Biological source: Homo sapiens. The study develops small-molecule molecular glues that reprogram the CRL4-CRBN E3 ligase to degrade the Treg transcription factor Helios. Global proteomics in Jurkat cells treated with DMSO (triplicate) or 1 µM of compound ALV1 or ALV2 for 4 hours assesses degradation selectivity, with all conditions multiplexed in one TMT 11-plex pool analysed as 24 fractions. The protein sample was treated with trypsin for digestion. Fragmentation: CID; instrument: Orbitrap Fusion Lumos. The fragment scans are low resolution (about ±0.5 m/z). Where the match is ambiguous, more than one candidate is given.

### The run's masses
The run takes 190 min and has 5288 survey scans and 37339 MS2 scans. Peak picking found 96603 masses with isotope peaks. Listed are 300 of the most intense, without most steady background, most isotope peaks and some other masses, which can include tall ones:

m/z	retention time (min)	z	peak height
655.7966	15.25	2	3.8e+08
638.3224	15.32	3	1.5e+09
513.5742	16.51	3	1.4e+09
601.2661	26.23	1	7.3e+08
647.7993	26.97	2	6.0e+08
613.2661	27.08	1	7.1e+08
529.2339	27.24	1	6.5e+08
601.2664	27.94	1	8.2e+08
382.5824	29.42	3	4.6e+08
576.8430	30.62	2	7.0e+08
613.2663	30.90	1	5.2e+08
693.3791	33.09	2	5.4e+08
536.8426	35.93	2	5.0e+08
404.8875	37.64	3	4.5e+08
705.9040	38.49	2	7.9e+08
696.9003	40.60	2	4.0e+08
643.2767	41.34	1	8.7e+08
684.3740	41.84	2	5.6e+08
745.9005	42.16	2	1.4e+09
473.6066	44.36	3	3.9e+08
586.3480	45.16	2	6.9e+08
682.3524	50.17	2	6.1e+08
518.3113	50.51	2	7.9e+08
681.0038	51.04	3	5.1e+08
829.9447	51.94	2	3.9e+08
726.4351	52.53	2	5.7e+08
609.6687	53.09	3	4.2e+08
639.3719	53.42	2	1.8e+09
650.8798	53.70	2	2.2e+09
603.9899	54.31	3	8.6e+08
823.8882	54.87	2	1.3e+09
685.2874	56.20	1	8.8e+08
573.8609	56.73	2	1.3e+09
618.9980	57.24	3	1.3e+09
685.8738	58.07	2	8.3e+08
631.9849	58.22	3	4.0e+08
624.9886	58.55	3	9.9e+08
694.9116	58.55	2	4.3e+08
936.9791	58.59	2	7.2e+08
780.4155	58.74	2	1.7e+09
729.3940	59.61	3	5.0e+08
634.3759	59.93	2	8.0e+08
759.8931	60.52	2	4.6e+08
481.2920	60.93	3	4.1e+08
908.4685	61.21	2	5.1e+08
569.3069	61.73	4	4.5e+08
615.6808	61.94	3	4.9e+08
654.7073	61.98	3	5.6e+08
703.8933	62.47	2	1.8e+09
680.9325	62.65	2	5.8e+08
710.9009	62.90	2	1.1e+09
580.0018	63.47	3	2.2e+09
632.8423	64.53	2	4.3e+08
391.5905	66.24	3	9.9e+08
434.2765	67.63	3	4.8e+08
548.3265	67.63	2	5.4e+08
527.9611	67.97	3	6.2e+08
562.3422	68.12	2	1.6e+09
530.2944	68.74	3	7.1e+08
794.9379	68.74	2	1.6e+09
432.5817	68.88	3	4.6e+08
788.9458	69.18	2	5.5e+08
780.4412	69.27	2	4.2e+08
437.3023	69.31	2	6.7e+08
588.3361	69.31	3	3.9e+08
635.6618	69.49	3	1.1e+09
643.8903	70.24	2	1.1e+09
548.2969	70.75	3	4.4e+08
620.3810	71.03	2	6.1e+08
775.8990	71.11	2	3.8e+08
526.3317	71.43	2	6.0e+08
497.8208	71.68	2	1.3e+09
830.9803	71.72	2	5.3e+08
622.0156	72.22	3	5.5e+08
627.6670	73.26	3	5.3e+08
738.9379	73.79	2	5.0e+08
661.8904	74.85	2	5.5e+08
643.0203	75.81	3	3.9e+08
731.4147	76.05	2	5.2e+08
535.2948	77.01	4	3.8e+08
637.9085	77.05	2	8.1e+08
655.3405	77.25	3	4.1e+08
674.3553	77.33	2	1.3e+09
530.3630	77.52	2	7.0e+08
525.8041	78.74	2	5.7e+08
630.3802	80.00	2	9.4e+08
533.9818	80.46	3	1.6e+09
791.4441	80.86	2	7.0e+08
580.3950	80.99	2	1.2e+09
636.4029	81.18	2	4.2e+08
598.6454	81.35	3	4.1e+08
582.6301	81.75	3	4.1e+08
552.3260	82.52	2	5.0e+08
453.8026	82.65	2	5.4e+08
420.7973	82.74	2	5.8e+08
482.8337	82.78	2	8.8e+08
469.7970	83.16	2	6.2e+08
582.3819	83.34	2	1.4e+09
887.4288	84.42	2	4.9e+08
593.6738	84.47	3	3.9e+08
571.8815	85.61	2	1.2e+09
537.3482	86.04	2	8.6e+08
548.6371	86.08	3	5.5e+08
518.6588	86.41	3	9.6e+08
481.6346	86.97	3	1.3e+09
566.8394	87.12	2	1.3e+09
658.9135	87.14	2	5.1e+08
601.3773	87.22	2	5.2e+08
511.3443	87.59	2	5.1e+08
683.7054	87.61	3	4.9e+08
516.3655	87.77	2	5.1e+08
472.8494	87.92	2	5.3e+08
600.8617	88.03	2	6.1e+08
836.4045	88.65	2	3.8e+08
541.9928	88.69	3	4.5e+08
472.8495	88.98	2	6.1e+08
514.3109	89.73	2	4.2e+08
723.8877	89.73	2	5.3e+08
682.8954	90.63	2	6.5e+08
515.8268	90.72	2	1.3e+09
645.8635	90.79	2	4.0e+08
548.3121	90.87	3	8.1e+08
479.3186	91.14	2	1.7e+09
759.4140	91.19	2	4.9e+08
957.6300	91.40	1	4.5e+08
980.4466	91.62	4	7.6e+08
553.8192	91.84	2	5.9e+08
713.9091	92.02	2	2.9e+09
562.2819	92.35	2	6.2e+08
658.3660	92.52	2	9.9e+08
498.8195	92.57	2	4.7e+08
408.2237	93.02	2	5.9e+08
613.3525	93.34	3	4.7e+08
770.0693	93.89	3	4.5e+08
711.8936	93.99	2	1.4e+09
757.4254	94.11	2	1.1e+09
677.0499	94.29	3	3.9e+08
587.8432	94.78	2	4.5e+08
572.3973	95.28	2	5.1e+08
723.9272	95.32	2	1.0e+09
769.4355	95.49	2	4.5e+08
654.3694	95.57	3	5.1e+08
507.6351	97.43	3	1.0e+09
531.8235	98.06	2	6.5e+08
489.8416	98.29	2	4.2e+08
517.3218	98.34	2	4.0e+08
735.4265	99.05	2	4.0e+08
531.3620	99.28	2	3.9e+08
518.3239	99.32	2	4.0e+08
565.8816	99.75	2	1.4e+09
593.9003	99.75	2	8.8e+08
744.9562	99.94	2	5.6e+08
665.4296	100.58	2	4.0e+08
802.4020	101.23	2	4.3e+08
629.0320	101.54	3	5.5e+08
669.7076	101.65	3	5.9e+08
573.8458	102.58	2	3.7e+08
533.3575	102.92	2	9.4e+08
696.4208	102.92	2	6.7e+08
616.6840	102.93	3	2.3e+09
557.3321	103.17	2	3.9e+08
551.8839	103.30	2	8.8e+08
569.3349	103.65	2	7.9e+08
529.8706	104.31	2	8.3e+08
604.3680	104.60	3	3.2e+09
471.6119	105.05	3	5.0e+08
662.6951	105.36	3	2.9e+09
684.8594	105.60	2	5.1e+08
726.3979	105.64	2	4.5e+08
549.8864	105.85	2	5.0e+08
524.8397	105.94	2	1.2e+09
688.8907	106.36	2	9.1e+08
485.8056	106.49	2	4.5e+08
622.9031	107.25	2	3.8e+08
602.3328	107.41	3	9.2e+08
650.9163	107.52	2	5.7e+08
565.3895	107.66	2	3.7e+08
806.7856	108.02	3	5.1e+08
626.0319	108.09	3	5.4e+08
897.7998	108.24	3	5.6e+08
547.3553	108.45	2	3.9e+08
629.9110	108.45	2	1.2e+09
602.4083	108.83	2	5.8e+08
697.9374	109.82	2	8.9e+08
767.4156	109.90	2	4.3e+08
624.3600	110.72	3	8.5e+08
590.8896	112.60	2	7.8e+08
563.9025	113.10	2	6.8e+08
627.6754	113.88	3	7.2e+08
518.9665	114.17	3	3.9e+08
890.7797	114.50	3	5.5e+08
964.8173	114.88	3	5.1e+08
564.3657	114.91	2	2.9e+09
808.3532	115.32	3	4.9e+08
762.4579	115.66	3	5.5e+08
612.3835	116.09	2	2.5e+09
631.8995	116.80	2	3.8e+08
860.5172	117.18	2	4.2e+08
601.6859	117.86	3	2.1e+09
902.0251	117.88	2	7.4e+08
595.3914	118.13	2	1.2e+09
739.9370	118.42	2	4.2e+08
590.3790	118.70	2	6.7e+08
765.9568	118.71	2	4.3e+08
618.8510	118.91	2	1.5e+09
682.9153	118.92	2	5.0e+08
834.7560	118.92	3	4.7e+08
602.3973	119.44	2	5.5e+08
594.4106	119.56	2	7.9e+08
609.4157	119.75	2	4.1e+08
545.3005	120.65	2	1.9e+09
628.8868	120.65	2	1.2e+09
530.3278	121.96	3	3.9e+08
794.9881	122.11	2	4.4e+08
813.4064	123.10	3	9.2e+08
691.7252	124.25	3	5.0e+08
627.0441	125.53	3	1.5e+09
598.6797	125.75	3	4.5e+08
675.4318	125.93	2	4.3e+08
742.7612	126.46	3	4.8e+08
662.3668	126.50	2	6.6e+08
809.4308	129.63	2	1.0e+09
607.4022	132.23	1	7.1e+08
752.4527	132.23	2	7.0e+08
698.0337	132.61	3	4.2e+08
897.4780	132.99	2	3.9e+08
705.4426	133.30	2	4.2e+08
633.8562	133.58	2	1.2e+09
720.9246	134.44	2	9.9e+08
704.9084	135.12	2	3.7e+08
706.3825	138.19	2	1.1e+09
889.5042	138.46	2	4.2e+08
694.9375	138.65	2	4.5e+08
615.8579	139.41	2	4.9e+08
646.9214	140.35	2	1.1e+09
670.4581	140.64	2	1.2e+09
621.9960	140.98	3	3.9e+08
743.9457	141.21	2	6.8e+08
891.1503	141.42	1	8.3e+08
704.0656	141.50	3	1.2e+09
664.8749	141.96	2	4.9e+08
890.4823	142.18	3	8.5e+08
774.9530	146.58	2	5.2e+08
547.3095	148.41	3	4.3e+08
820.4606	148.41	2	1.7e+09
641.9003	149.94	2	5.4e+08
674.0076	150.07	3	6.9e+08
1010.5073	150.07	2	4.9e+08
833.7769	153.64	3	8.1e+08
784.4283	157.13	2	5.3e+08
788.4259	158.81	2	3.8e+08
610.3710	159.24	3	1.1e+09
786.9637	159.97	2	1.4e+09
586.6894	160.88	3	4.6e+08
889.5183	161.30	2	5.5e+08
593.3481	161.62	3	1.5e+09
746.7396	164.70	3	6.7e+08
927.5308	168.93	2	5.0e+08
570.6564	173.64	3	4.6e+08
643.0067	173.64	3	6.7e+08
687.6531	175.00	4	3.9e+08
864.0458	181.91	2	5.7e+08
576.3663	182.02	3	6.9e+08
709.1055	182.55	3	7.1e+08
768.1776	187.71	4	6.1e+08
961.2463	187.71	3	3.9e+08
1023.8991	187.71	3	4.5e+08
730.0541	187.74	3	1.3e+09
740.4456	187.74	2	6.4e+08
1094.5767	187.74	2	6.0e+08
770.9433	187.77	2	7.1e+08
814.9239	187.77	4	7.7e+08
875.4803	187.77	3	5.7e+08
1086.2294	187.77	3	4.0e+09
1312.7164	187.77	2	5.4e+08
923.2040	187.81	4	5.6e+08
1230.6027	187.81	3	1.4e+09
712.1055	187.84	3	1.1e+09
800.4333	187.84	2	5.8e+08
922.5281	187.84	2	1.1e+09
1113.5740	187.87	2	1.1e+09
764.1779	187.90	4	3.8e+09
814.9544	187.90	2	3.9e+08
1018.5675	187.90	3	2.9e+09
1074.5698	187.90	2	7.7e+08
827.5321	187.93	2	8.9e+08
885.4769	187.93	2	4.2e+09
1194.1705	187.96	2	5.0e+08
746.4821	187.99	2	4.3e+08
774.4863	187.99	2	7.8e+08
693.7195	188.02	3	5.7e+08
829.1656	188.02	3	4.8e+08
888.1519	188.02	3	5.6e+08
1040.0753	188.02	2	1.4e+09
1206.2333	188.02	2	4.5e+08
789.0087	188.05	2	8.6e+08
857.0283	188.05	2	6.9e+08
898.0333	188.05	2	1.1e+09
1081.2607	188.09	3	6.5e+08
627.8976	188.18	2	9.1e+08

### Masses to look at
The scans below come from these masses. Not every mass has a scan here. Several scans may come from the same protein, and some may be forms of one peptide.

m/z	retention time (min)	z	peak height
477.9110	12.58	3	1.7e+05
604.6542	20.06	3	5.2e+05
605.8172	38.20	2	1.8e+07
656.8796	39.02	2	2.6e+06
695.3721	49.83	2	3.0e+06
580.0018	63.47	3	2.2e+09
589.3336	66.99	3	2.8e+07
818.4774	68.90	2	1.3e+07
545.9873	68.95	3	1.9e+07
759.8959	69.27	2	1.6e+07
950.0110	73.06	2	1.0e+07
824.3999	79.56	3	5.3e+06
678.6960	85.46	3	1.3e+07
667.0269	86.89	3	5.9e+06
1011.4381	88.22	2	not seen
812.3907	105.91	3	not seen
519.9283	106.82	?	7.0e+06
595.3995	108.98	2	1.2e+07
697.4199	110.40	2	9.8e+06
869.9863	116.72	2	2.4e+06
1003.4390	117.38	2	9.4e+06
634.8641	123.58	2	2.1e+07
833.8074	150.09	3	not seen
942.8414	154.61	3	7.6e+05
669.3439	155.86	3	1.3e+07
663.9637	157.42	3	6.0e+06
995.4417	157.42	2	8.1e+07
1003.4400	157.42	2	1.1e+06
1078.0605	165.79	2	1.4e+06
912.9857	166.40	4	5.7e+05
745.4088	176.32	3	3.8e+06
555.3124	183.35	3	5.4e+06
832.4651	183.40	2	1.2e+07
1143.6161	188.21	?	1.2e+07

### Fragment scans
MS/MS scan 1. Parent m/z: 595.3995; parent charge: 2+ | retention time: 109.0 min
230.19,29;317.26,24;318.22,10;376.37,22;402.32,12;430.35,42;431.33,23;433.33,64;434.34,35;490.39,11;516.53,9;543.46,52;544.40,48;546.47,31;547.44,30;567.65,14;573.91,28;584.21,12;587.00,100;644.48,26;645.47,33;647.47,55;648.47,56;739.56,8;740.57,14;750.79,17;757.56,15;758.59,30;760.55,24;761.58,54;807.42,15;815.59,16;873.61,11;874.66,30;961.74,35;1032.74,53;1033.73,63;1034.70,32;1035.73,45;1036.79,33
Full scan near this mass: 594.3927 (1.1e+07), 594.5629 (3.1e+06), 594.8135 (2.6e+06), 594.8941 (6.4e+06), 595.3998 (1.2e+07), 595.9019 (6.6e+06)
Peptide matches:
* (tmt)-SLLTLGK(tmt) [0.99]
Peak annotations: 317.26: b1, 376.37: y1, 402.32: a2, 430.35: b2, 433.33: y2, 543.46: b3, 546.47: y3, 644.48: b4, 647.47: y4, 739.56: b5-18, 757.56: b5, 760.55: y5, 873.61: y6

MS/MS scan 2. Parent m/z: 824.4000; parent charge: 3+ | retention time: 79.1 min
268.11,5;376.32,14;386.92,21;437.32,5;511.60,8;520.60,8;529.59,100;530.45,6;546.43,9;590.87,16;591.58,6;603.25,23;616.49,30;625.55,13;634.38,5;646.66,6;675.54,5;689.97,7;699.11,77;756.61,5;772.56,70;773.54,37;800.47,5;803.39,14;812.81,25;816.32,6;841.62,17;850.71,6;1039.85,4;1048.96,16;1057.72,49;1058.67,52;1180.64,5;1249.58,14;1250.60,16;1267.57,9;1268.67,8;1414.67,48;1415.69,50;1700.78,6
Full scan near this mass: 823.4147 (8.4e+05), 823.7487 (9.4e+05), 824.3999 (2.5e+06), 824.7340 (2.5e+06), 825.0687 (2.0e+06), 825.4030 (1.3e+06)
Peptide matches:
* (tmt)-DSESSNDDTSFPSTPEGIK(tmt) [0.90]
Peak annotations: 376.32: y1, 386.92: y5^2, 437.32: y6^2, 529.59: y8^2, 546.43: y3, 590.87: b9^2, 603.25: y9^2, 625.55: b10-18^2, 634.38: b10^2, 646.66: y10^2, 675.54: y4, 699.11: b11-18^2, 756.61: b12^2, 772.56: y5, 773.54: y5 iso1, 803.39: y13-17^2 or y13-18^2, 841.62: b14-18^2, 850.71: b14^2, 1048.96: b18^2, 1057.72: y8, 1180.64: b9, 1249.58: b10-18, 1250.60: b10-17, 1267.57: b10, 1268.67: b10 iso1, 1414.67: b11, 1415.69: b11 iso1

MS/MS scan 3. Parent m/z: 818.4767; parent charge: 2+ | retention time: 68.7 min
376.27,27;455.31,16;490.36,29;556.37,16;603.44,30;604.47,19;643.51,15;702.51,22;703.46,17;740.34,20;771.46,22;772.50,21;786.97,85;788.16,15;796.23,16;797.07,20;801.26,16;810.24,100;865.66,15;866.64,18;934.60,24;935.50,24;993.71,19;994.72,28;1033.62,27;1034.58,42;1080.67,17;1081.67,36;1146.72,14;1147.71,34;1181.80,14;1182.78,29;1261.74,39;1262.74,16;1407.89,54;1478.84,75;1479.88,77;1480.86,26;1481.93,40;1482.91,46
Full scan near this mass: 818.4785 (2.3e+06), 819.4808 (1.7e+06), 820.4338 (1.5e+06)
Peptide matches:
* (tmt)-PQTSGAYVLNK(tmt) [0.99]
Peak annotations: 376.27: y1, 455.31: b2, 490.36: y2, 556.37: b3, 603.44: y3, 643.51: b4, 702.51: y4, 771.46: b6, 865.66: y5, 934.60: b7, 993.71: y7, 1033.62: b8, 1080.67: y8, 1146.72: b9, 1181.80: y9

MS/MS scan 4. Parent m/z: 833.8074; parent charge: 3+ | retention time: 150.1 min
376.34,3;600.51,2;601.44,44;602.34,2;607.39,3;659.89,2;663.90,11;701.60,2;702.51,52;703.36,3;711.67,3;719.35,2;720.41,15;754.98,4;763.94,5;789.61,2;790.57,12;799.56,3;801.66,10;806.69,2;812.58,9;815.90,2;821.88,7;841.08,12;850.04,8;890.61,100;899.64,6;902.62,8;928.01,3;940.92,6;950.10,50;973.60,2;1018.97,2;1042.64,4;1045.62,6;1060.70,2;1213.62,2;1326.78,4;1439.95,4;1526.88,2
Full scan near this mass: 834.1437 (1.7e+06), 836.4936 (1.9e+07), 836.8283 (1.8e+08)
Peptide matches:
* (tmt)-LNSPTDSTPALLSATVTPQK(tmt) [0.99]
Peak annotations: 376.34: y1, 601.44: y3, 602.34: y3 iso1, 607.39: b10^2, 663.90: b11^2, 702.51: y4, 703.36: y4 iso1, 711.67: b12-18^2, 720.41: b12^2, 754.98: b13-18^2, 763.94: b13^2, 790.57: b14-18^2, 799.56: b14^2, 801.66: y5, 841.08: b15-18^2, 850.04: b15^2, 890.61: b16-18^2, 899.64: b16^2, 902.62: y6, 950.10: b17^2, 973.60: y7, 1042.64: y8-18, 1045.62: b8, 1060.70: y8, 1213.62: b10, 1326.78: b11, 1439.95: b12, 1526.88: b13

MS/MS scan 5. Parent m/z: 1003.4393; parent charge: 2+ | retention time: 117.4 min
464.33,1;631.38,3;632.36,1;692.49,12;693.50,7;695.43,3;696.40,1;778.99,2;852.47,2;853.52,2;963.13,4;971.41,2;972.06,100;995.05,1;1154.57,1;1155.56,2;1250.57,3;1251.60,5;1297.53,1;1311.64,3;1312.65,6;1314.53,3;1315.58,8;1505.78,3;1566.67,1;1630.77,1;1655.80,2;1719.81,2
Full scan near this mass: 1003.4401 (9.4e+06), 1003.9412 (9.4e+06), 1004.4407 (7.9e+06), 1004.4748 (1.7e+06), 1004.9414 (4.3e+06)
Peptide matches:
* (tmt)-FSLDC(cam)PSC(cam)DMM(ox)ELR [0.45]
* (tmt)-FSLDC(cam)PSC(cam)DM(ox)MELR [0.45]
Peak annotations, taking the likeliest candidate: 464.33: b2, 692.49: b4, 693.50: b4 iso1, 695.43: y5, 696.40: y5 iso1, 852.47: b5, 1154.57: y9, 1297.53: y10-17, 1311.64: b9, 1314.53: y10

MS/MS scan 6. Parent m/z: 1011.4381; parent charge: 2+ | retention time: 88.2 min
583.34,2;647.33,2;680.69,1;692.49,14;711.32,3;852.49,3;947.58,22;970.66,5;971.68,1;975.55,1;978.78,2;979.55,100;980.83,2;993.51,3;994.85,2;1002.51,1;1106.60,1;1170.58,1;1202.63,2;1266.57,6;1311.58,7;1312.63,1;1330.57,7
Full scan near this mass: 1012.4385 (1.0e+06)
Peptide matches:
* (tmt)-FSLDC(cam)PSC(cam)DM(ox)M(ox)ELR [0.60]
Peak annotations: 692.49: b4, 711.32: y5, 852.49: b5, 1311.58: b9, 1330.57: y10

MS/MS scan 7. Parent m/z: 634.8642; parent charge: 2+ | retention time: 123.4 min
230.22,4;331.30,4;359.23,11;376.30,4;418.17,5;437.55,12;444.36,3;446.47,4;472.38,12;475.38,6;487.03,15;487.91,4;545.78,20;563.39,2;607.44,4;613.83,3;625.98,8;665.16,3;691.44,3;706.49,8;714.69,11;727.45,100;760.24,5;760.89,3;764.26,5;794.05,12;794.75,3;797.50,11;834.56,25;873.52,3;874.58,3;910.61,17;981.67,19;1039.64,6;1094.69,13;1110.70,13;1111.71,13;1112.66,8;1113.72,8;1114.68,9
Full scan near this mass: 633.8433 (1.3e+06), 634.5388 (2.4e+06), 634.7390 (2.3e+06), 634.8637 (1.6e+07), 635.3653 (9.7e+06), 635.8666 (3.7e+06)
Peptide matches:
* (tmt)-ELYAQFLR [0.99]
Peak annotations: 331.30: a1, 359.23: b1, 444.36: a2, 472.38: b2, 563.39: y4, 607.44: a3, 625.98: parent-18^2, 706.49: b4, 797.50: y6, 834.56: b5, 910.61: y7, 981.67: b6, 1094.69: b7

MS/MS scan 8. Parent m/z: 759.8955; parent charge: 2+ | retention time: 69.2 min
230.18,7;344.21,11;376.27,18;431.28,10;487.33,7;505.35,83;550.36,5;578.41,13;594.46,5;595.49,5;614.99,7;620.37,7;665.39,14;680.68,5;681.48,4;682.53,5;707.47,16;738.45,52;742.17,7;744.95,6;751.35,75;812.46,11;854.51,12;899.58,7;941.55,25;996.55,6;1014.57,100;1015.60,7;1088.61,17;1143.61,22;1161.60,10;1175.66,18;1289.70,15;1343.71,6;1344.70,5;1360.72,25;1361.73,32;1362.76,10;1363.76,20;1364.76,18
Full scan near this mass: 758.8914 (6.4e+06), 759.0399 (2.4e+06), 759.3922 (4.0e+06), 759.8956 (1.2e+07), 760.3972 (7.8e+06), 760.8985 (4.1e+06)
Peptide matches:
* (tmt)-NSFSFSDEK(tmt) [0.99]
Peak annotations: 344.21: b1, 376.27: y1, 431.28: b2, 487.33: y2-18, 505.35: y2, 550.36: a3, 578.41: b3, 620.37: y3, 665.39: b4, 707.47: y4, 751.35: parent-18^2, 812.46: b5, 854.51: y5, 899.58: b6, 941.55: y6, 996.55: b7-18, 1014.57: b7, 1015.60: b7 iso1, 1088.61: y7, 1143.61: b8, 1175.66: y8

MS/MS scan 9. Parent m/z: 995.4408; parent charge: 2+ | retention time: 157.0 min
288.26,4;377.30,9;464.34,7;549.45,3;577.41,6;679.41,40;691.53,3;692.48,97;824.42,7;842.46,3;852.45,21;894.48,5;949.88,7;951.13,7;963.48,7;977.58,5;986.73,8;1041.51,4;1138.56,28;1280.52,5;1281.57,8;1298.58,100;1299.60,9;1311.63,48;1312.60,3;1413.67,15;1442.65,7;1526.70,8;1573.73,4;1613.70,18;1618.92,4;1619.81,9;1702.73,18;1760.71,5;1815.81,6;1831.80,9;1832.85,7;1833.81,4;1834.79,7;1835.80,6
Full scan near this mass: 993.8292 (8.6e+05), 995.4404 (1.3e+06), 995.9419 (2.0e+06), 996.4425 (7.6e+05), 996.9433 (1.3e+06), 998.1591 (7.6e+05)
Peptide matches:
* (tmt)-FSLDC(cam)PSC(cam)DMMELR [0.99]
Peak annotations: 288.26: y2, 377.30: b1, 464.34: b2, 549.45: a3, 577.41: b3, 679.41: y5, 692.48: b4, 824.42: a5, 852.45: b5, 986.73: parent-18^2, 1041.51: y8, 1138.56: y9, 1280.52: y10-18, 1281.57: y10-17, 1298.58: y10, 1299.60: y10 iso1, 1311.63: b9, 1312.60: b9 iso1, 1413.67: y11, 1442.65: b10, 1526.70: y12, 1573.73: b11, 1613.70: y13, 1702.73: b12, 1815.81: b13

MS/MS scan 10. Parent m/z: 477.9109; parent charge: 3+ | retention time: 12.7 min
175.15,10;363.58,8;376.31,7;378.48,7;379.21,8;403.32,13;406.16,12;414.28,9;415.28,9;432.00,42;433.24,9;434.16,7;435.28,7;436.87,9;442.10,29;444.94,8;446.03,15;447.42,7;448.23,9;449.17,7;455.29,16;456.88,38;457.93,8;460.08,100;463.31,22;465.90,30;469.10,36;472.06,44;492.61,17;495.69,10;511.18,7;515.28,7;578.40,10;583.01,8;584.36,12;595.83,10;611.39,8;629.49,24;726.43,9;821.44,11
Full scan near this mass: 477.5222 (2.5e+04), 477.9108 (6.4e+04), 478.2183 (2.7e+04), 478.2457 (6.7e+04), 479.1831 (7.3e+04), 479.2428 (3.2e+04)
Peptide matches:
* (tmt)-GQYQDHAIDR [0.65]
Peak annotations: 175.15: y1, 403.32: y3, 472.06: parent-18^3, 515.28: b7^2, 578.40: b3, 611.39: y5, 629.49: b9^2, 726.43: y6, 821.44: b5

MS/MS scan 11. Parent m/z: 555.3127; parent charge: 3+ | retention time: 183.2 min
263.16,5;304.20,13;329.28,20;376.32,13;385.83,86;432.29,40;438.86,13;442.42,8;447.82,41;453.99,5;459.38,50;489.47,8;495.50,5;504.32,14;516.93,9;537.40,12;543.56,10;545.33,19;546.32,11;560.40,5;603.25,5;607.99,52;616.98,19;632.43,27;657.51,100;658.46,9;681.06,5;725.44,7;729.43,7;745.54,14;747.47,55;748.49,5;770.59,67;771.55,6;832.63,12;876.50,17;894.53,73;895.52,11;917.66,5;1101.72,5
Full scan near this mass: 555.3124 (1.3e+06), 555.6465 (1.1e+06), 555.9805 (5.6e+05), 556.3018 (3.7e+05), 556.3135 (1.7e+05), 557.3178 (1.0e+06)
Peptide matches:
* (tmt)-TLNVLFDSLQER [0.99]
Peak annotations: 304.20: y2, 329.28: b4^2, 385.83: b5^2, 432.29: y3, 438.86: y7-18^2, 447.82: y7^2, 459.38: b6^2, 495.50: y8-18^2, 504.32: y8^2, 516.93: b7^2, 545.33: y4, 560.40: b8^2, 607.99: b9-18^2, 616.98: b9^2, 632.43: y5, 657.51: b4, 658.46: b4 iso1, 681.06: b10^2, 729.43: y6-18, 745.54: b11^2, 747.47: y6, 748.49: y6 iso1, 770.59: b5, 771.55: b5 iso1, 876.50: y7-18, 894.53: y7, 895.52: y7 iso1, 917.66: b6, 1101.72: b8-18

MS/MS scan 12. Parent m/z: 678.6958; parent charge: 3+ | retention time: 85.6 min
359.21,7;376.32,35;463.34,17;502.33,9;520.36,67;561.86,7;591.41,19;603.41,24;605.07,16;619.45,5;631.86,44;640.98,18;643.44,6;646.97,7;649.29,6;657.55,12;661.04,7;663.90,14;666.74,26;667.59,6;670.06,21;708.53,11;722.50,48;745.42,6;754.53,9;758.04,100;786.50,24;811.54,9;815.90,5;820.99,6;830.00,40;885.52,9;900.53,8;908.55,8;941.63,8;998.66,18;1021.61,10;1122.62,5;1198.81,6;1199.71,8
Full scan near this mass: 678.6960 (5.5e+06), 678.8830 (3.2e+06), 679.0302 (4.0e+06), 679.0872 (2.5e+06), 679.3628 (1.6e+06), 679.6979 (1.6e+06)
Peptide matches:
* (tmt)-C(cam)QNIYLTTGYAGSK(tmt) [0.99]
Peak annotations: 359.21: y1-17, 376.32: y1, 463.34: y2, 502.33: y3-18, 520.36: y3, 561.86: b7^2, 591.41: y4, 603.41: b8-18^2, 631.86: b9-18^2, 640.98: b9^2, 722.50: b10^2, 745.42: b4, 754.53: y5, 758.04: b11^2, 786.50: b12^2, 811.54: y6, 820.99: b13-18^2, 830.00: b13^2, 908.55: b5, 1021.61: b6, 1122.62: b7

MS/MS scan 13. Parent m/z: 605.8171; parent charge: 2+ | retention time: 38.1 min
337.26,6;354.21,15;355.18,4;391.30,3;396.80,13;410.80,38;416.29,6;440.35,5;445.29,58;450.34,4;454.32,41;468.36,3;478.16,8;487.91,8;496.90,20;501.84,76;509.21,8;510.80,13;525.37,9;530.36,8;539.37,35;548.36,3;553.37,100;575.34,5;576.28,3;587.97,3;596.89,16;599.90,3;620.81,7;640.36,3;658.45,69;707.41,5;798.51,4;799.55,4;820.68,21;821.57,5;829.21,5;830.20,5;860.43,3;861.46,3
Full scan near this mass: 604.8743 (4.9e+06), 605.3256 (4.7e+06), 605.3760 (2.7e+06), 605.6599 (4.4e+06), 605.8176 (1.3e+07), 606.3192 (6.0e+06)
Peptide matches:
* (tmt)-GEHPGLSIGD [0.99]
Peak annotations: 354.21: b5^2, 391.30: y4, 410.80: b6^2, 416.29: b2, 454.32: b7^2, 510.80: b8^2, 525.37: a3, 530.36: b9-18^2, 539.37: b9^2, 553.37: b3, 596.89: parent-18^2, 640.36: y7-18, 658.45: y7, 707.41: b5, 820.68: b6, 821.57: b6 iso1

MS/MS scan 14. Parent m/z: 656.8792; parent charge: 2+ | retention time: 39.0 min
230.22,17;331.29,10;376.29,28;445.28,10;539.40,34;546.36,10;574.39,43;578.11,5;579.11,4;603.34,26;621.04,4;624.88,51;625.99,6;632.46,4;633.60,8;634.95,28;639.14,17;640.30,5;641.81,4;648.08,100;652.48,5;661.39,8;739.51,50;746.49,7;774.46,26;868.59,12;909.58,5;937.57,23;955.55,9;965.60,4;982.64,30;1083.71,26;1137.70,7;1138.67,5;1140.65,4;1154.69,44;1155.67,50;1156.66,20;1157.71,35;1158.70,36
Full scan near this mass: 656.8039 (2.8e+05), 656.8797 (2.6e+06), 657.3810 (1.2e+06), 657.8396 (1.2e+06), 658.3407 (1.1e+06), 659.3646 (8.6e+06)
Peptide matches:
* (tmt)-TNESLYK(tmt) [0.99]
Peak annotations: 331.29: b1, 376.29: y1, 445.28: b2, 539.40: y2, 546.36: a3, 574.39: b3, 648.08: parent-18^2, 652.48: y3, 661.39: b4, 739.51: y4, 746.49: a5, 774.46: b5, 868.59: y5, 909.58: a6, 937.57: b6, 965.60: y6-17, 982.64: y6

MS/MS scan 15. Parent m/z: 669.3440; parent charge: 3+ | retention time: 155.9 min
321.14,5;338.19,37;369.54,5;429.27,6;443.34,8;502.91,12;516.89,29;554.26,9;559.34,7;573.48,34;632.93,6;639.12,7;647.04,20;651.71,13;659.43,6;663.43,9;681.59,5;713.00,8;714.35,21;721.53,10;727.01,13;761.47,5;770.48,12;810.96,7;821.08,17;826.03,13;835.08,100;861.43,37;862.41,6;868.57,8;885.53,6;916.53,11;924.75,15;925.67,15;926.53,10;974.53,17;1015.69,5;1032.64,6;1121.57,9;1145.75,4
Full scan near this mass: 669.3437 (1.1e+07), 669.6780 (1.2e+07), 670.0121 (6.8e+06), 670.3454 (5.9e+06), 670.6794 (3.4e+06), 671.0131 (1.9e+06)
Peptide matches:
* (tmt)-RPPSAFFLFC(cam)SEYR [0.99]
Peak annotations: 321.14: y2-17, 338.19: y2, 443.34: b6^2, 516.89: b7^2, 554.26: y4, 573.48: b8^2, 647.04: b9^2, 663.43: parent-18^3, 714.35: y5, 721.53: b5-17, 727.01: b10^2, 761.47: b11-18^2, 770.48: b11^2, 810.96: y13^2, 826.03: b12-18^2, 835.08: b12^2, 861.43: y6, 862.41: y6 iso1, 868.57: b6-17, 885.53: b6, 916.53: b13^2, 974.53: y7, 1015.69: b7-17, 1032.64: b7, 1121.57: y8, 1145.75: b8

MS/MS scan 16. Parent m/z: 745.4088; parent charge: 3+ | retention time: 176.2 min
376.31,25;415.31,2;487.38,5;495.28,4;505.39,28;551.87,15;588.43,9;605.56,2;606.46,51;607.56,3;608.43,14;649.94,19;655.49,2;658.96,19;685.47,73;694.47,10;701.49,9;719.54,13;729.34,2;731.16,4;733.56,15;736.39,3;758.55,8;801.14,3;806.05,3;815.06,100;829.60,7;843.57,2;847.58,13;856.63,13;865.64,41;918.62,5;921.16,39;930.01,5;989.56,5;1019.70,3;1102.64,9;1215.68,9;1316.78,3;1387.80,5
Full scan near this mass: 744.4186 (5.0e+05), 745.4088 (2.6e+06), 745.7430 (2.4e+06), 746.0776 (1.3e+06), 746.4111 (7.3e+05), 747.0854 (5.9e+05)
Peptide matches:
* (tmt)-QQNEMEILTAQLTEK(tmt) [0.99]
Peak annotations: 376.31: y1, 487.38: y2-18, 495.28: b6^2, 505.39: y2, 551.87: b7^2, 588.43: y3-18, 606.46: y3, 607.56: y3 iso1, 608.43: b8^2, 649.94: b9-18^2, 658.96: b9^2, 685.47: b10-18^2, 694.47: b10^2, 701.49: y4-18 or a4, 719.54: y4, 729.34: b4, 758.55: b11^2, 806.05: b12-18^2, 815.06: b12^2, 829.60: y5-18, 843.57: b5-17, 847.58: y5, 856.63: b13-18^2, 865.64: b13^2, 918.62: y6, 921.16: b14-18^2, 989.56: b6, 1019.70: y7, 1102.64: b7, 1215.68: b8, 1316.78: b9, 1387.80: b10

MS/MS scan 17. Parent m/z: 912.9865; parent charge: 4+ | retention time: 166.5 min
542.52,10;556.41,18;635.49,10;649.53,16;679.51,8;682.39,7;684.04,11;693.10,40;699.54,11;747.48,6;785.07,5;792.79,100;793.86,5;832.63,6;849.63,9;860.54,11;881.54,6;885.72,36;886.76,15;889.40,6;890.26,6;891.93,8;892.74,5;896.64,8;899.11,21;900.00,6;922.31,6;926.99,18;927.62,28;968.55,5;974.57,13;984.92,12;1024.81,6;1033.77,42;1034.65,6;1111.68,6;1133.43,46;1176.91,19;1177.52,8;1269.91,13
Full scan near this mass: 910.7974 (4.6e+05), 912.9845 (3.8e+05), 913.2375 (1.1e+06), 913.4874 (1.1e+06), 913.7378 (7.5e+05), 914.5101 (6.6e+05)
Peptide matches:
* (tmt)-DEAMAIGGHWSPSLDGPDPEK(tmt)DPSVLIK(tmt) [0.99]
Peak annotations: 556.41: b9^2, 649.53: b10^2, 679.51: y8^2, 693.10: b11^2, 747.48: b5, 792.79: y10^2, 860.54: b6, 885.72: y6, 886.76: y6 iso1, 899.11: b15^2, 922.31: b22^3, 927.62: b16^2, 968.55: y23^3, 974.57: b8, 984.92: y14^2, 1033.77: b18^2, 1111.68: b9, 1133.43: y17^2, 1176.91: y18^2, 1269.91: y19^2

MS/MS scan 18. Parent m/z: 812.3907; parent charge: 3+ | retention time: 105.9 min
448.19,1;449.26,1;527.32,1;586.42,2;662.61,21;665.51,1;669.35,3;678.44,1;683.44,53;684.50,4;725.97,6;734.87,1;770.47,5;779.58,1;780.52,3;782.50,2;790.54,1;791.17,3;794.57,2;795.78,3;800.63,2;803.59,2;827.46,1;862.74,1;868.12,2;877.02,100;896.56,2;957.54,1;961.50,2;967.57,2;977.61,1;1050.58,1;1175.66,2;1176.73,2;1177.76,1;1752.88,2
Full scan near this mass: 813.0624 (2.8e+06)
Peptide matches:
* (tmt)-EMSADVVC(cam)M(ox)SLANVPPGEQR [0.50]
* (tmt)-EM(ox)SADVVC(cam)MSLANVPPGEQR [0.40]
Peak annotations, taking the likeliest candidate: 586.42: y5, 669.35: b10-18^2, 683.44: y6, 684.50: y6 iso1, 725.97: b11-18^2, 770.47: b12^2, 782.50: y7, 877.02: b14^2, 896.56: y8, 961.50: b7, 967.57: y9, 1752.88: b14

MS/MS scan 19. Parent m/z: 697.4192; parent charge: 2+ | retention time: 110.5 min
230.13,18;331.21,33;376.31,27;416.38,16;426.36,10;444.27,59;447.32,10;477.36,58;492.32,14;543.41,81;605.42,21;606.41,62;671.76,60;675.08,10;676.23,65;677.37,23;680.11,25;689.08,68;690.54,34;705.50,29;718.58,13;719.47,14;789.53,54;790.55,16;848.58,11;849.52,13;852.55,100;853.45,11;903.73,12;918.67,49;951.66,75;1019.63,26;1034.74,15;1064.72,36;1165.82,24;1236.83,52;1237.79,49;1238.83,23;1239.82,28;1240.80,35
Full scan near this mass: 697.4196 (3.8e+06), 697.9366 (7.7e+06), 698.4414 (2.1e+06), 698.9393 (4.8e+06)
Peptide matches:
* (tmt)-MMLITQAK(tmt) [0.90]
Peak annotations: 376.31: y1, 447.32: y2, 492.32: b2, 605.42: b3, 676.23: y4, 677.37: y4 iso1, 718.58: b4, 789.53: y5, 790.55: y5 iso1

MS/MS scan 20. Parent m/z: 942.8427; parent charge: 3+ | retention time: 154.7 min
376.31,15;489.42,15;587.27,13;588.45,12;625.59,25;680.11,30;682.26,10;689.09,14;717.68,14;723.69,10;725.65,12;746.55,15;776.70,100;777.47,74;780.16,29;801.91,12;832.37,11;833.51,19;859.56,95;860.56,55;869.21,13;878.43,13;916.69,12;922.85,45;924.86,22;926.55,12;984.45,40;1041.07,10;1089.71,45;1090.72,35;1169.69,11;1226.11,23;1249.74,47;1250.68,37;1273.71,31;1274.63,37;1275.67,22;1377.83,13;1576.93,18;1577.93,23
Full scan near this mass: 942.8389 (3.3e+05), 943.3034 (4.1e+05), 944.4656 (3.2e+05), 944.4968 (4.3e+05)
Peptide matches:
* (tmt)-STSQILPSM(ox)SVSIC(cam)PSSTEVLK(tmt) isolated at M+1 [0.90]
Peak annotations: 376.31: y1, 489.42: y2, 588.45: y3, 625.59: y9^2, 680.11: b11-18^2, 682.26: y10^2, 689.09: b11^2, 717.68: y4, 723.69: b12-18^2, 725.65: y11^2, 746.55: b5, 780.16: b13-18^2, 859.56: b6, 860.56: b6 iso1, 869.21: b14^2, 926.55: y15-18^2, 984.45: y16^2, 1089.71: y8, 1090.72: y8 iso1, 1226.11: b21^2, 1249.74: y9, 1250.68: y9 iso1, 1576.93: b13

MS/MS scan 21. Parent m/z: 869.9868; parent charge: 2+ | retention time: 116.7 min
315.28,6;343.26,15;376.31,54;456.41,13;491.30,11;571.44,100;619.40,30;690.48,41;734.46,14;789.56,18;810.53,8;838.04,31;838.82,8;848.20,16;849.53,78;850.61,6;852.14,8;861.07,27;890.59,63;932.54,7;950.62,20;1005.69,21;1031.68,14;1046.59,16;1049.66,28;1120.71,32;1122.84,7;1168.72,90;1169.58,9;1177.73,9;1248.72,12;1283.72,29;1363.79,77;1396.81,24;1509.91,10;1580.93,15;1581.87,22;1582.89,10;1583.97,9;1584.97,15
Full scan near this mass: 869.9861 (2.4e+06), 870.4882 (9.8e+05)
Peptide matches:
* (tmt)-LLDYDTVAGADK(tmt) [0.99]
Peak annotations: 315.28: a1, 343.26: b1, 376.31: y1, 456.41: b2, 491.30: y2, 571.44: b3, 619.40: y4, 690.48: y5, 734.46: b4, 789.56: y6, 849.53: b5, 850.61: b5 iso1, 861.07: parent-18^2, 890.59: y7, 932.54: b6-18, 950.62: b6, 1005.69: y8, 1031.68: b7-18, 1049.66: b7, 1120.71: b8, 1168.72: y9, 1169.58: y9 iso1, 1177.73: b9, 1248.72: b10, 1283.72: y10, 1363.79: b11, 1396.81: y11

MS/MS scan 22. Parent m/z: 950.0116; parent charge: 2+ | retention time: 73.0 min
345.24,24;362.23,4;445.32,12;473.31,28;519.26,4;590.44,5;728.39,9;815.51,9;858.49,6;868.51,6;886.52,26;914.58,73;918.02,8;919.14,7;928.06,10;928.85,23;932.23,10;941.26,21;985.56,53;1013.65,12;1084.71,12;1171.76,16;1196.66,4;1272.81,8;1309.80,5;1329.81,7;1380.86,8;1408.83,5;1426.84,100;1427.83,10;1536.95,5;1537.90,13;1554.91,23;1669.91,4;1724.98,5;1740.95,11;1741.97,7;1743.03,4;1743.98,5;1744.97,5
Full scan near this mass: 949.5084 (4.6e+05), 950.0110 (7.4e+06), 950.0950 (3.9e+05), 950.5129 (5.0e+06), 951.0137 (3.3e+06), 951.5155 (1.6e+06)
Peptide matches:
* (tmt)-DQPGTSAVPNLASVGTR [0.99]
Peak annotations: 345.24: b1, 445.32: a2, 473.31: b2, 519.26: y5, 590.44: y6, 728.39: b5, 815.51: b6, 858.49: a7, 868.51: b7-18, 886.52: b7, 914.58: y9, 941.26: parent-18^2, 985.56: b8, 1013.65: y10, 1084.71: y11, 1171.76: y12, 1196.66: b10, 1272.81: y13, 1309.80: b11, 1329.81: y14, 1380.86: b12, 1408.83: y15-18, 1426.84: y15, 1427.83: y15 iso1, 1536.95: y16-18, 1537.90: y16-17, 1554.91: y16, 1724.98: b16

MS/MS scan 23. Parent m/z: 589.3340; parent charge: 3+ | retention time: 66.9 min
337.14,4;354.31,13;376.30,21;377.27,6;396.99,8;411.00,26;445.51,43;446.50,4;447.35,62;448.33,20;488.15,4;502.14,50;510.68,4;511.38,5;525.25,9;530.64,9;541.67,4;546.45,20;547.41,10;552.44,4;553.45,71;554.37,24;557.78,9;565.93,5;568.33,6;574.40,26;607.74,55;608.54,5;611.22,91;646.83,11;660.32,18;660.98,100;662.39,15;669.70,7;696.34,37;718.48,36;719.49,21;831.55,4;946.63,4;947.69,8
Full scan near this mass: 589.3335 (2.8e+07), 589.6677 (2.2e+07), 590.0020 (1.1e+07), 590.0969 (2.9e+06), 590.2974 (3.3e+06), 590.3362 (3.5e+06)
Against scan 13, this peptide measures about 555.36 Da heavier. The peaks in common include scan 13's b5^2 and b6^2. Shifted by that mass: that scan's y4 to 946.63 (y7 here).
Peptide matches:
* (tmt)-GEHPGLS(fo)IGDVAK(tmt) [0.90]
Peak annotations: 354.31: b5^2, 376.30: y1, 377.27: y1 iso1, 411.00: b6^2, 447.35: y2, 448.33: y2 iso1, 525.25: a3 or b8^2, 530.64: y8^2, 546.45: y3, 547.41: y3 iso1, 553.45: b9^2, 607.74: y10^2, 611.22: b10^2, 660.32: b11^2, 696.34: b12^2, 718.48: y5, 719.49: y5 iso1, 831.55: y6, 946.63: y7

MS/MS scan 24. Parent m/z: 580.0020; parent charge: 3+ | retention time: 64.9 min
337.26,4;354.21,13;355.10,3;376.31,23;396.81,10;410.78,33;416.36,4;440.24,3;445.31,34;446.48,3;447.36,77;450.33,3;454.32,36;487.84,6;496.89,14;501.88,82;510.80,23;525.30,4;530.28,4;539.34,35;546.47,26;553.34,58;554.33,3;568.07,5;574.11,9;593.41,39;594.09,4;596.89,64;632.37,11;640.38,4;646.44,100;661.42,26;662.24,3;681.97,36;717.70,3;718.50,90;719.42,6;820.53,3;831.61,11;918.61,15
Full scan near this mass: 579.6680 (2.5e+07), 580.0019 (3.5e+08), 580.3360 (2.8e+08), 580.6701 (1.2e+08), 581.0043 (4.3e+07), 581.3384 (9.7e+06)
Relative to scan 23, this peptide measures about 28.00 Da lighter. Shared peaks include scan 23's b5^2, b6^2, y1, y2, y3, y5 and y6. Shifted by that mass, divided by the ion's charge: scan 23's b9^2 to 539.34, b10^2 to 596.89, b11^2 to 646.44, b12^2 to 681.97, y7 to 918.61.
Peptide matches:
* (tmt)-GEHPGLSIGDVAK(tmt) [0.99]
Peak annotations: 354.21: b5^2, 376.31: y1, 410.78: b6^2, 445.31: b7-18^2, 447.36: y2, 454.32: b7^2, 501.88: b8-18^2, 510.80: b8^2, 525.30: a3, 539.34: b9^2, 546.47: y3, 553.34: b3, 554.33: b3 iso1, 574.11: parent-18^3, 593.41: y10^2, 596.89: b10^2, 632.37: b4-18, 646.44: b11^2, 661.42: y4, 662.24: y4 iso1, 681.97: b12^2, 718.50: y5, 719.42: y5 iso1, 820.53: b6, 831.61: y6, 918.61: y7

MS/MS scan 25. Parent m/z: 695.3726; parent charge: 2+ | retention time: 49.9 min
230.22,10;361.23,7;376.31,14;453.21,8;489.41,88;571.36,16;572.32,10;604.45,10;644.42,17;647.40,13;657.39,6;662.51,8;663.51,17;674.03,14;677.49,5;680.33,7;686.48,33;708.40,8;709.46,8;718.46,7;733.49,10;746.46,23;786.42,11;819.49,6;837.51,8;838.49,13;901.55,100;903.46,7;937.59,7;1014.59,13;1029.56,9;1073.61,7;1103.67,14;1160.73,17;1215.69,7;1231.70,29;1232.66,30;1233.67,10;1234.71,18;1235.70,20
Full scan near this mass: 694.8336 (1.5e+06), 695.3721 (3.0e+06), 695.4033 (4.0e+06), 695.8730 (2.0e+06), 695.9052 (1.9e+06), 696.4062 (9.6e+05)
Peptide matches:
* (tmt)-SGLC(cam)VPGESVR [0.90]
Peak annotations: 361.23: y3, 644.42: y6, 647.40: b4, 686.48: parent-18^2, 718.46: a5, 746.46: b5, 903.46: y8, 1029.56: b8, 1073.61: y10, 1215.69: b10

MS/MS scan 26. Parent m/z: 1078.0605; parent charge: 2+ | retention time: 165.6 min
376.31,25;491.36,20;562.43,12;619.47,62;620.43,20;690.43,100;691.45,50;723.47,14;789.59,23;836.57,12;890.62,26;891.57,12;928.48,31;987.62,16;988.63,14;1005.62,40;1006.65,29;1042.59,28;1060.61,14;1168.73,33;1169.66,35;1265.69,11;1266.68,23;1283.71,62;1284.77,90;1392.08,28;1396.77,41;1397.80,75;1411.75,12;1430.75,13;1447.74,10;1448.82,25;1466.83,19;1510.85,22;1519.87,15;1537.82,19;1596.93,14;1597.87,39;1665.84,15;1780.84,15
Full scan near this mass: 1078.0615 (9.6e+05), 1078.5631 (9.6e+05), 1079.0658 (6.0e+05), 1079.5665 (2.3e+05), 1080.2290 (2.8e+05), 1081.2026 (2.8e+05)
Compared with scan 21, this peptide measures about 416.15 Da heavier. The peaks in common include that scan's y4, y5, y6, y7, y8, y9, y10 and y11. Shifted by that mass: that scan's b3 to 987.62 (b9 here), b5 to 1265.69 (b11 here).
Peptide matches:
* WVTTASLLDYDTVAGADK(tmt) [0.99]
Peak annotations: 376.31: y1, 491.36: y2, 562.43: y3, 619.47: y4, 620.43: y4 iso1, 690.43: y5, 691.45: y5 iso1, 789.59: y6, 890.62: y7, 891.57: y7 iso1, 987.62: b9, 1005.62: y8, 1006.65: y8 iso1, 1168.73: y9, 1265.69: b11, 1266.68: y10-17, 1283.71: y10, 1396.77: y11, 1447.74: b13-18, 1596.93: y13

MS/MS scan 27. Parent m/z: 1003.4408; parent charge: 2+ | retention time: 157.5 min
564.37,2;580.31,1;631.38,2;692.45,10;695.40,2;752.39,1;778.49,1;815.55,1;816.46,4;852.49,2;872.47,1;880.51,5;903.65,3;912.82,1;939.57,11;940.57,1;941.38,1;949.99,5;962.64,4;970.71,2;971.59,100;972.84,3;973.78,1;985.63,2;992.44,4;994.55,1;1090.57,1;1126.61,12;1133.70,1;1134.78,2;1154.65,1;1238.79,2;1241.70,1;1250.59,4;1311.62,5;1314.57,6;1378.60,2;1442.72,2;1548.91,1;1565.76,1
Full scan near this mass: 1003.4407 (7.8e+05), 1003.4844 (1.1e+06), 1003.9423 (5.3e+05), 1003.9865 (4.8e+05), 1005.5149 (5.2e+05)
Against scan 9, the neutral mass is about 16.00 Da heavier. Recurring here: that scan's b4, b5 and b9. Shifted by that mass: that scan's y5 to 695.40, y10 to 1314.57.
Peptide matches:
* (tmt)-FSLDC(cam)PSC(cam)DMM(ox)ELR [0.85]
Peak annotations: 564.37: y4, 692.45: b4, 695.40: y5, 852.49: b5, 1311.62: b9, 1314.57: y10

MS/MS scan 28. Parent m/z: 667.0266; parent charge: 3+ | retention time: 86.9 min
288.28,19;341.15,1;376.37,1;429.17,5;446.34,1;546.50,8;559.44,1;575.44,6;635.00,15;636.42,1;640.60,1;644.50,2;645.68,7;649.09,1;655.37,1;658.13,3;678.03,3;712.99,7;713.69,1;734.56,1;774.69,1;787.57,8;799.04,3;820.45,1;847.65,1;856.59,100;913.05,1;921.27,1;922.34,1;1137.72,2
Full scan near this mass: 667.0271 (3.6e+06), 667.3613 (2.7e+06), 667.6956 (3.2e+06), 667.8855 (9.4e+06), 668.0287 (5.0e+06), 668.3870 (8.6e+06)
Peptide matches:
* (tmt)-SEEVRPNIAEIEDIR [0.99]
Peak annotations: 288.28: y2, 575.44: b3, 645.68: y5, 678.03: b10^2, 712.99: y12^2, 799.04: b12^2, 856.59: b13^2

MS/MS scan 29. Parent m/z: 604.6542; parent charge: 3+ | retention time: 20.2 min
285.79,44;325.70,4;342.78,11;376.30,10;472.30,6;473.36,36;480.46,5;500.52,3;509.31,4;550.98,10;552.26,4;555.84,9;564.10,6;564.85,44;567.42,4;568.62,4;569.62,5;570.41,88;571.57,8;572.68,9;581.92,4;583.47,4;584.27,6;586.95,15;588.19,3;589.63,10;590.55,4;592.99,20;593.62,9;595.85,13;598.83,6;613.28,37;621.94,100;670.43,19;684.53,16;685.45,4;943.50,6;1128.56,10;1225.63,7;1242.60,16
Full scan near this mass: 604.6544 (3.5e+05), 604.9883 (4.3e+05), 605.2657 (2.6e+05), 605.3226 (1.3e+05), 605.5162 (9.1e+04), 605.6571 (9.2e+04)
Peptide matches:
* (tmt)-HLSTC(cam)DGQNPPK(tmt) [0.99]
Peak annotations: 285.79: y3^2, 342.78: y4^2, 376.30: y1, 472.30: b6^2, 473.36: y2, 480.46: b2, 555.84: b8-18^2, 564.85: b8^2, 567.42: b3, 570.41: y3, 571.57: y3 iso1, 572.68: y8^2, 598.83: parent-18^3, 613.28: b9-18^2 or b9-17^2, 621.94: b9^2, 670.43: b10^2, 684.53: y4, 685.45: y4 iso1, 943.50: b6, 1128.56: b8, 1225.63: b9-17, 1242.60: b9

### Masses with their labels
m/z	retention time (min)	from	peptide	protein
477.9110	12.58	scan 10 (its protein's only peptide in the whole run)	(tmt)-GQYQDHAIDR (uncertain)	SAFB2, if the peptide is right (rests on one peptide)
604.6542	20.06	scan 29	(tmt)-HLSTC(cam)DGQNPPK(tmt)	NKRF
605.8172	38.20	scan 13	(tmt)-GEHPGLSIGD	HMGB1 (or a close relative)
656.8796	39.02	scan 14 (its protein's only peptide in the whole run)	(tmt)-TNESLYK(tmt)	FAM111B (rests on one peptide)
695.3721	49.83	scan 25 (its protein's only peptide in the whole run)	(tmt)-SGLC(cam)VPGESVR	ASXL1 (rests on one peptide)
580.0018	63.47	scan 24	(tmt)-GEHPGLSIGDVAK(tmt)	HMGB1 (or a close relative)
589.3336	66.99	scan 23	(tmt)-GEHPGLS(fo)IGDVAK(tmt)	HMGB1 (or a close relative)
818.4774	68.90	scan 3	(tmt)-PQTSGAYVLNK(tmt)	RBM27
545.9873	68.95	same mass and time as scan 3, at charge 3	(tmt)-PQTSGAYVLNK(tmt)	RBM27
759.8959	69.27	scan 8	(tmt)-NSFSFSDEK(tmt)	RGCC
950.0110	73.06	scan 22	(tmt)-DQPGTSAVPNLASVGTR	RBM27
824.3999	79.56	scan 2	(tmt)-DSESSNDDTSFPSTPEGIK(tmt)	RTN4
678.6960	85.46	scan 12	(tmt)-C(cam)QNIYLTTGYAGSK(tmt)	NKRF
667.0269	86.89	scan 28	(tmt)-SEEVRPNIAEIEDIR	KIF20B
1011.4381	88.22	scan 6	(tmt)-FSLDC(cam)PSC(cam)DM(ox)M(ox)ELR (uncertain)	CCAR1, if the peptide is right
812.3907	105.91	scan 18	(tmt)-EMSADVVC(cam)M(ox)SLANVPPGEQR (site uncertain)	SF3B3
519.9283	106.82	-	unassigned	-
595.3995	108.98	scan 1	(tmt)-SLLTLGK(tmt)	KIF20B (or a close relative)
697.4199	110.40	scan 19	(tmt)-MMLITQAK(tmt)	KIF20B
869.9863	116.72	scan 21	(tmt)-LLDYDTVAGADK(tmt)	SF3B3
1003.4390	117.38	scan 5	(tmt)-FSLDC(cam)PSC(cam)DMM(ox)ELR (site uncertain)	CCAR1
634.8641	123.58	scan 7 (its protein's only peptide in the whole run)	(tmt)-ELYAQFLR	TBC1D13 (rests on one peptide)
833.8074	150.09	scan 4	(tmt)-LNSPTDSTPALLSATVTPQK(tmt)	RGCC
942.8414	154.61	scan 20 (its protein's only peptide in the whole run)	(tmt)-STSQILPSM(ox)SVSIC(cam)PSSTEVLK(tmt) isolated at M+1	UTY (rests on one peptide)
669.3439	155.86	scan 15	(tmt)-RPPSAFFLFC(cam)SEYR	HMGB1
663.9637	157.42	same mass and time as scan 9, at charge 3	(tmt)-FSLDC(cam)PSC(cam)DMMELR	CCAR1
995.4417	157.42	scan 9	(tmt)-FSLDC(cam)PSC(cam)DMMELR	CCAR1
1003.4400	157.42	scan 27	(tmt)-FSLDC(cam)PSC(cam)DMM(ox)ELR	CCAR1
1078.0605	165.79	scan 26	WVTTASLLDYDTVAGADK(tmt)	SF3B3
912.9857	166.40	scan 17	(tmt)-DEAMAIGGHWSPSLDGPDPEK(tmt)DPSVLIK(tmt)	CCAR1
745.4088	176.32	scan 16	(tmt)-QQNEMEILTAQLTEK(tmt)	KIF20B
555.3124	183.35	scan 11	(tmt)-TLNVLFDSLQER	KIF20B
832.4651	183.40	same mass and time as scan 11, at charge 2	(tmt)-TLNVLFDSLQER	KIF20B
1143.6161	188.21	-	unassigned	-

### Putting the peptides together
- Scans 1, 11, 16, 19 and 28: 5 peptides of Kinesin-like protein KIF20B (KIF20B, Q96Q89). These scans cover residues 175-186, 406-412, 864-878, 1467-1474 and 1497-1511 of its 1820 residues. 1 of the peptides could also come from a close relative.
- Scans 3 and 22: 2 peptides of RNA-binding protein 27 (RBM27, Q9P2N5). These scans cover residues 395-411 and 735-745 of its 1060 residues.
- Scans 4 and 8: 2 peptides of Regulator of cell cycle RGCC (RGCC, Q9H4X1). These scans cover residues 86-114 of its 137 residues.
- Scans 5, 9, 17 and 27: 2 peptides of Cell division cycle and apoptosis regulator protein 1 (CCAR1, Q8IX12). These scans cover residues 369-382 and 495-522 of its 1150 residues. Scan 6 may belong here too.
- Scans 12 and 29: 2 peptides of NF-kappa-B-repressing factor (NKRF, O15226). These scans cover residues 33-44 and 246-259 of its 690 residues.
- Scans 13, 15, 23 and 24: 3 peptides of High mobility group protein B1 (HMGB1, P09429). These scans cover residues 97-110 and 115-127 of its 215 residues. 2 of the peptides could also come from a close relative.
- Scans 18, 21 and 26: 3 peptides of Splicing factor 3B subunit 3 (SF3B3, Q15393). These scans cover residues 582-601 and 1032-1049 of its 1217 residues.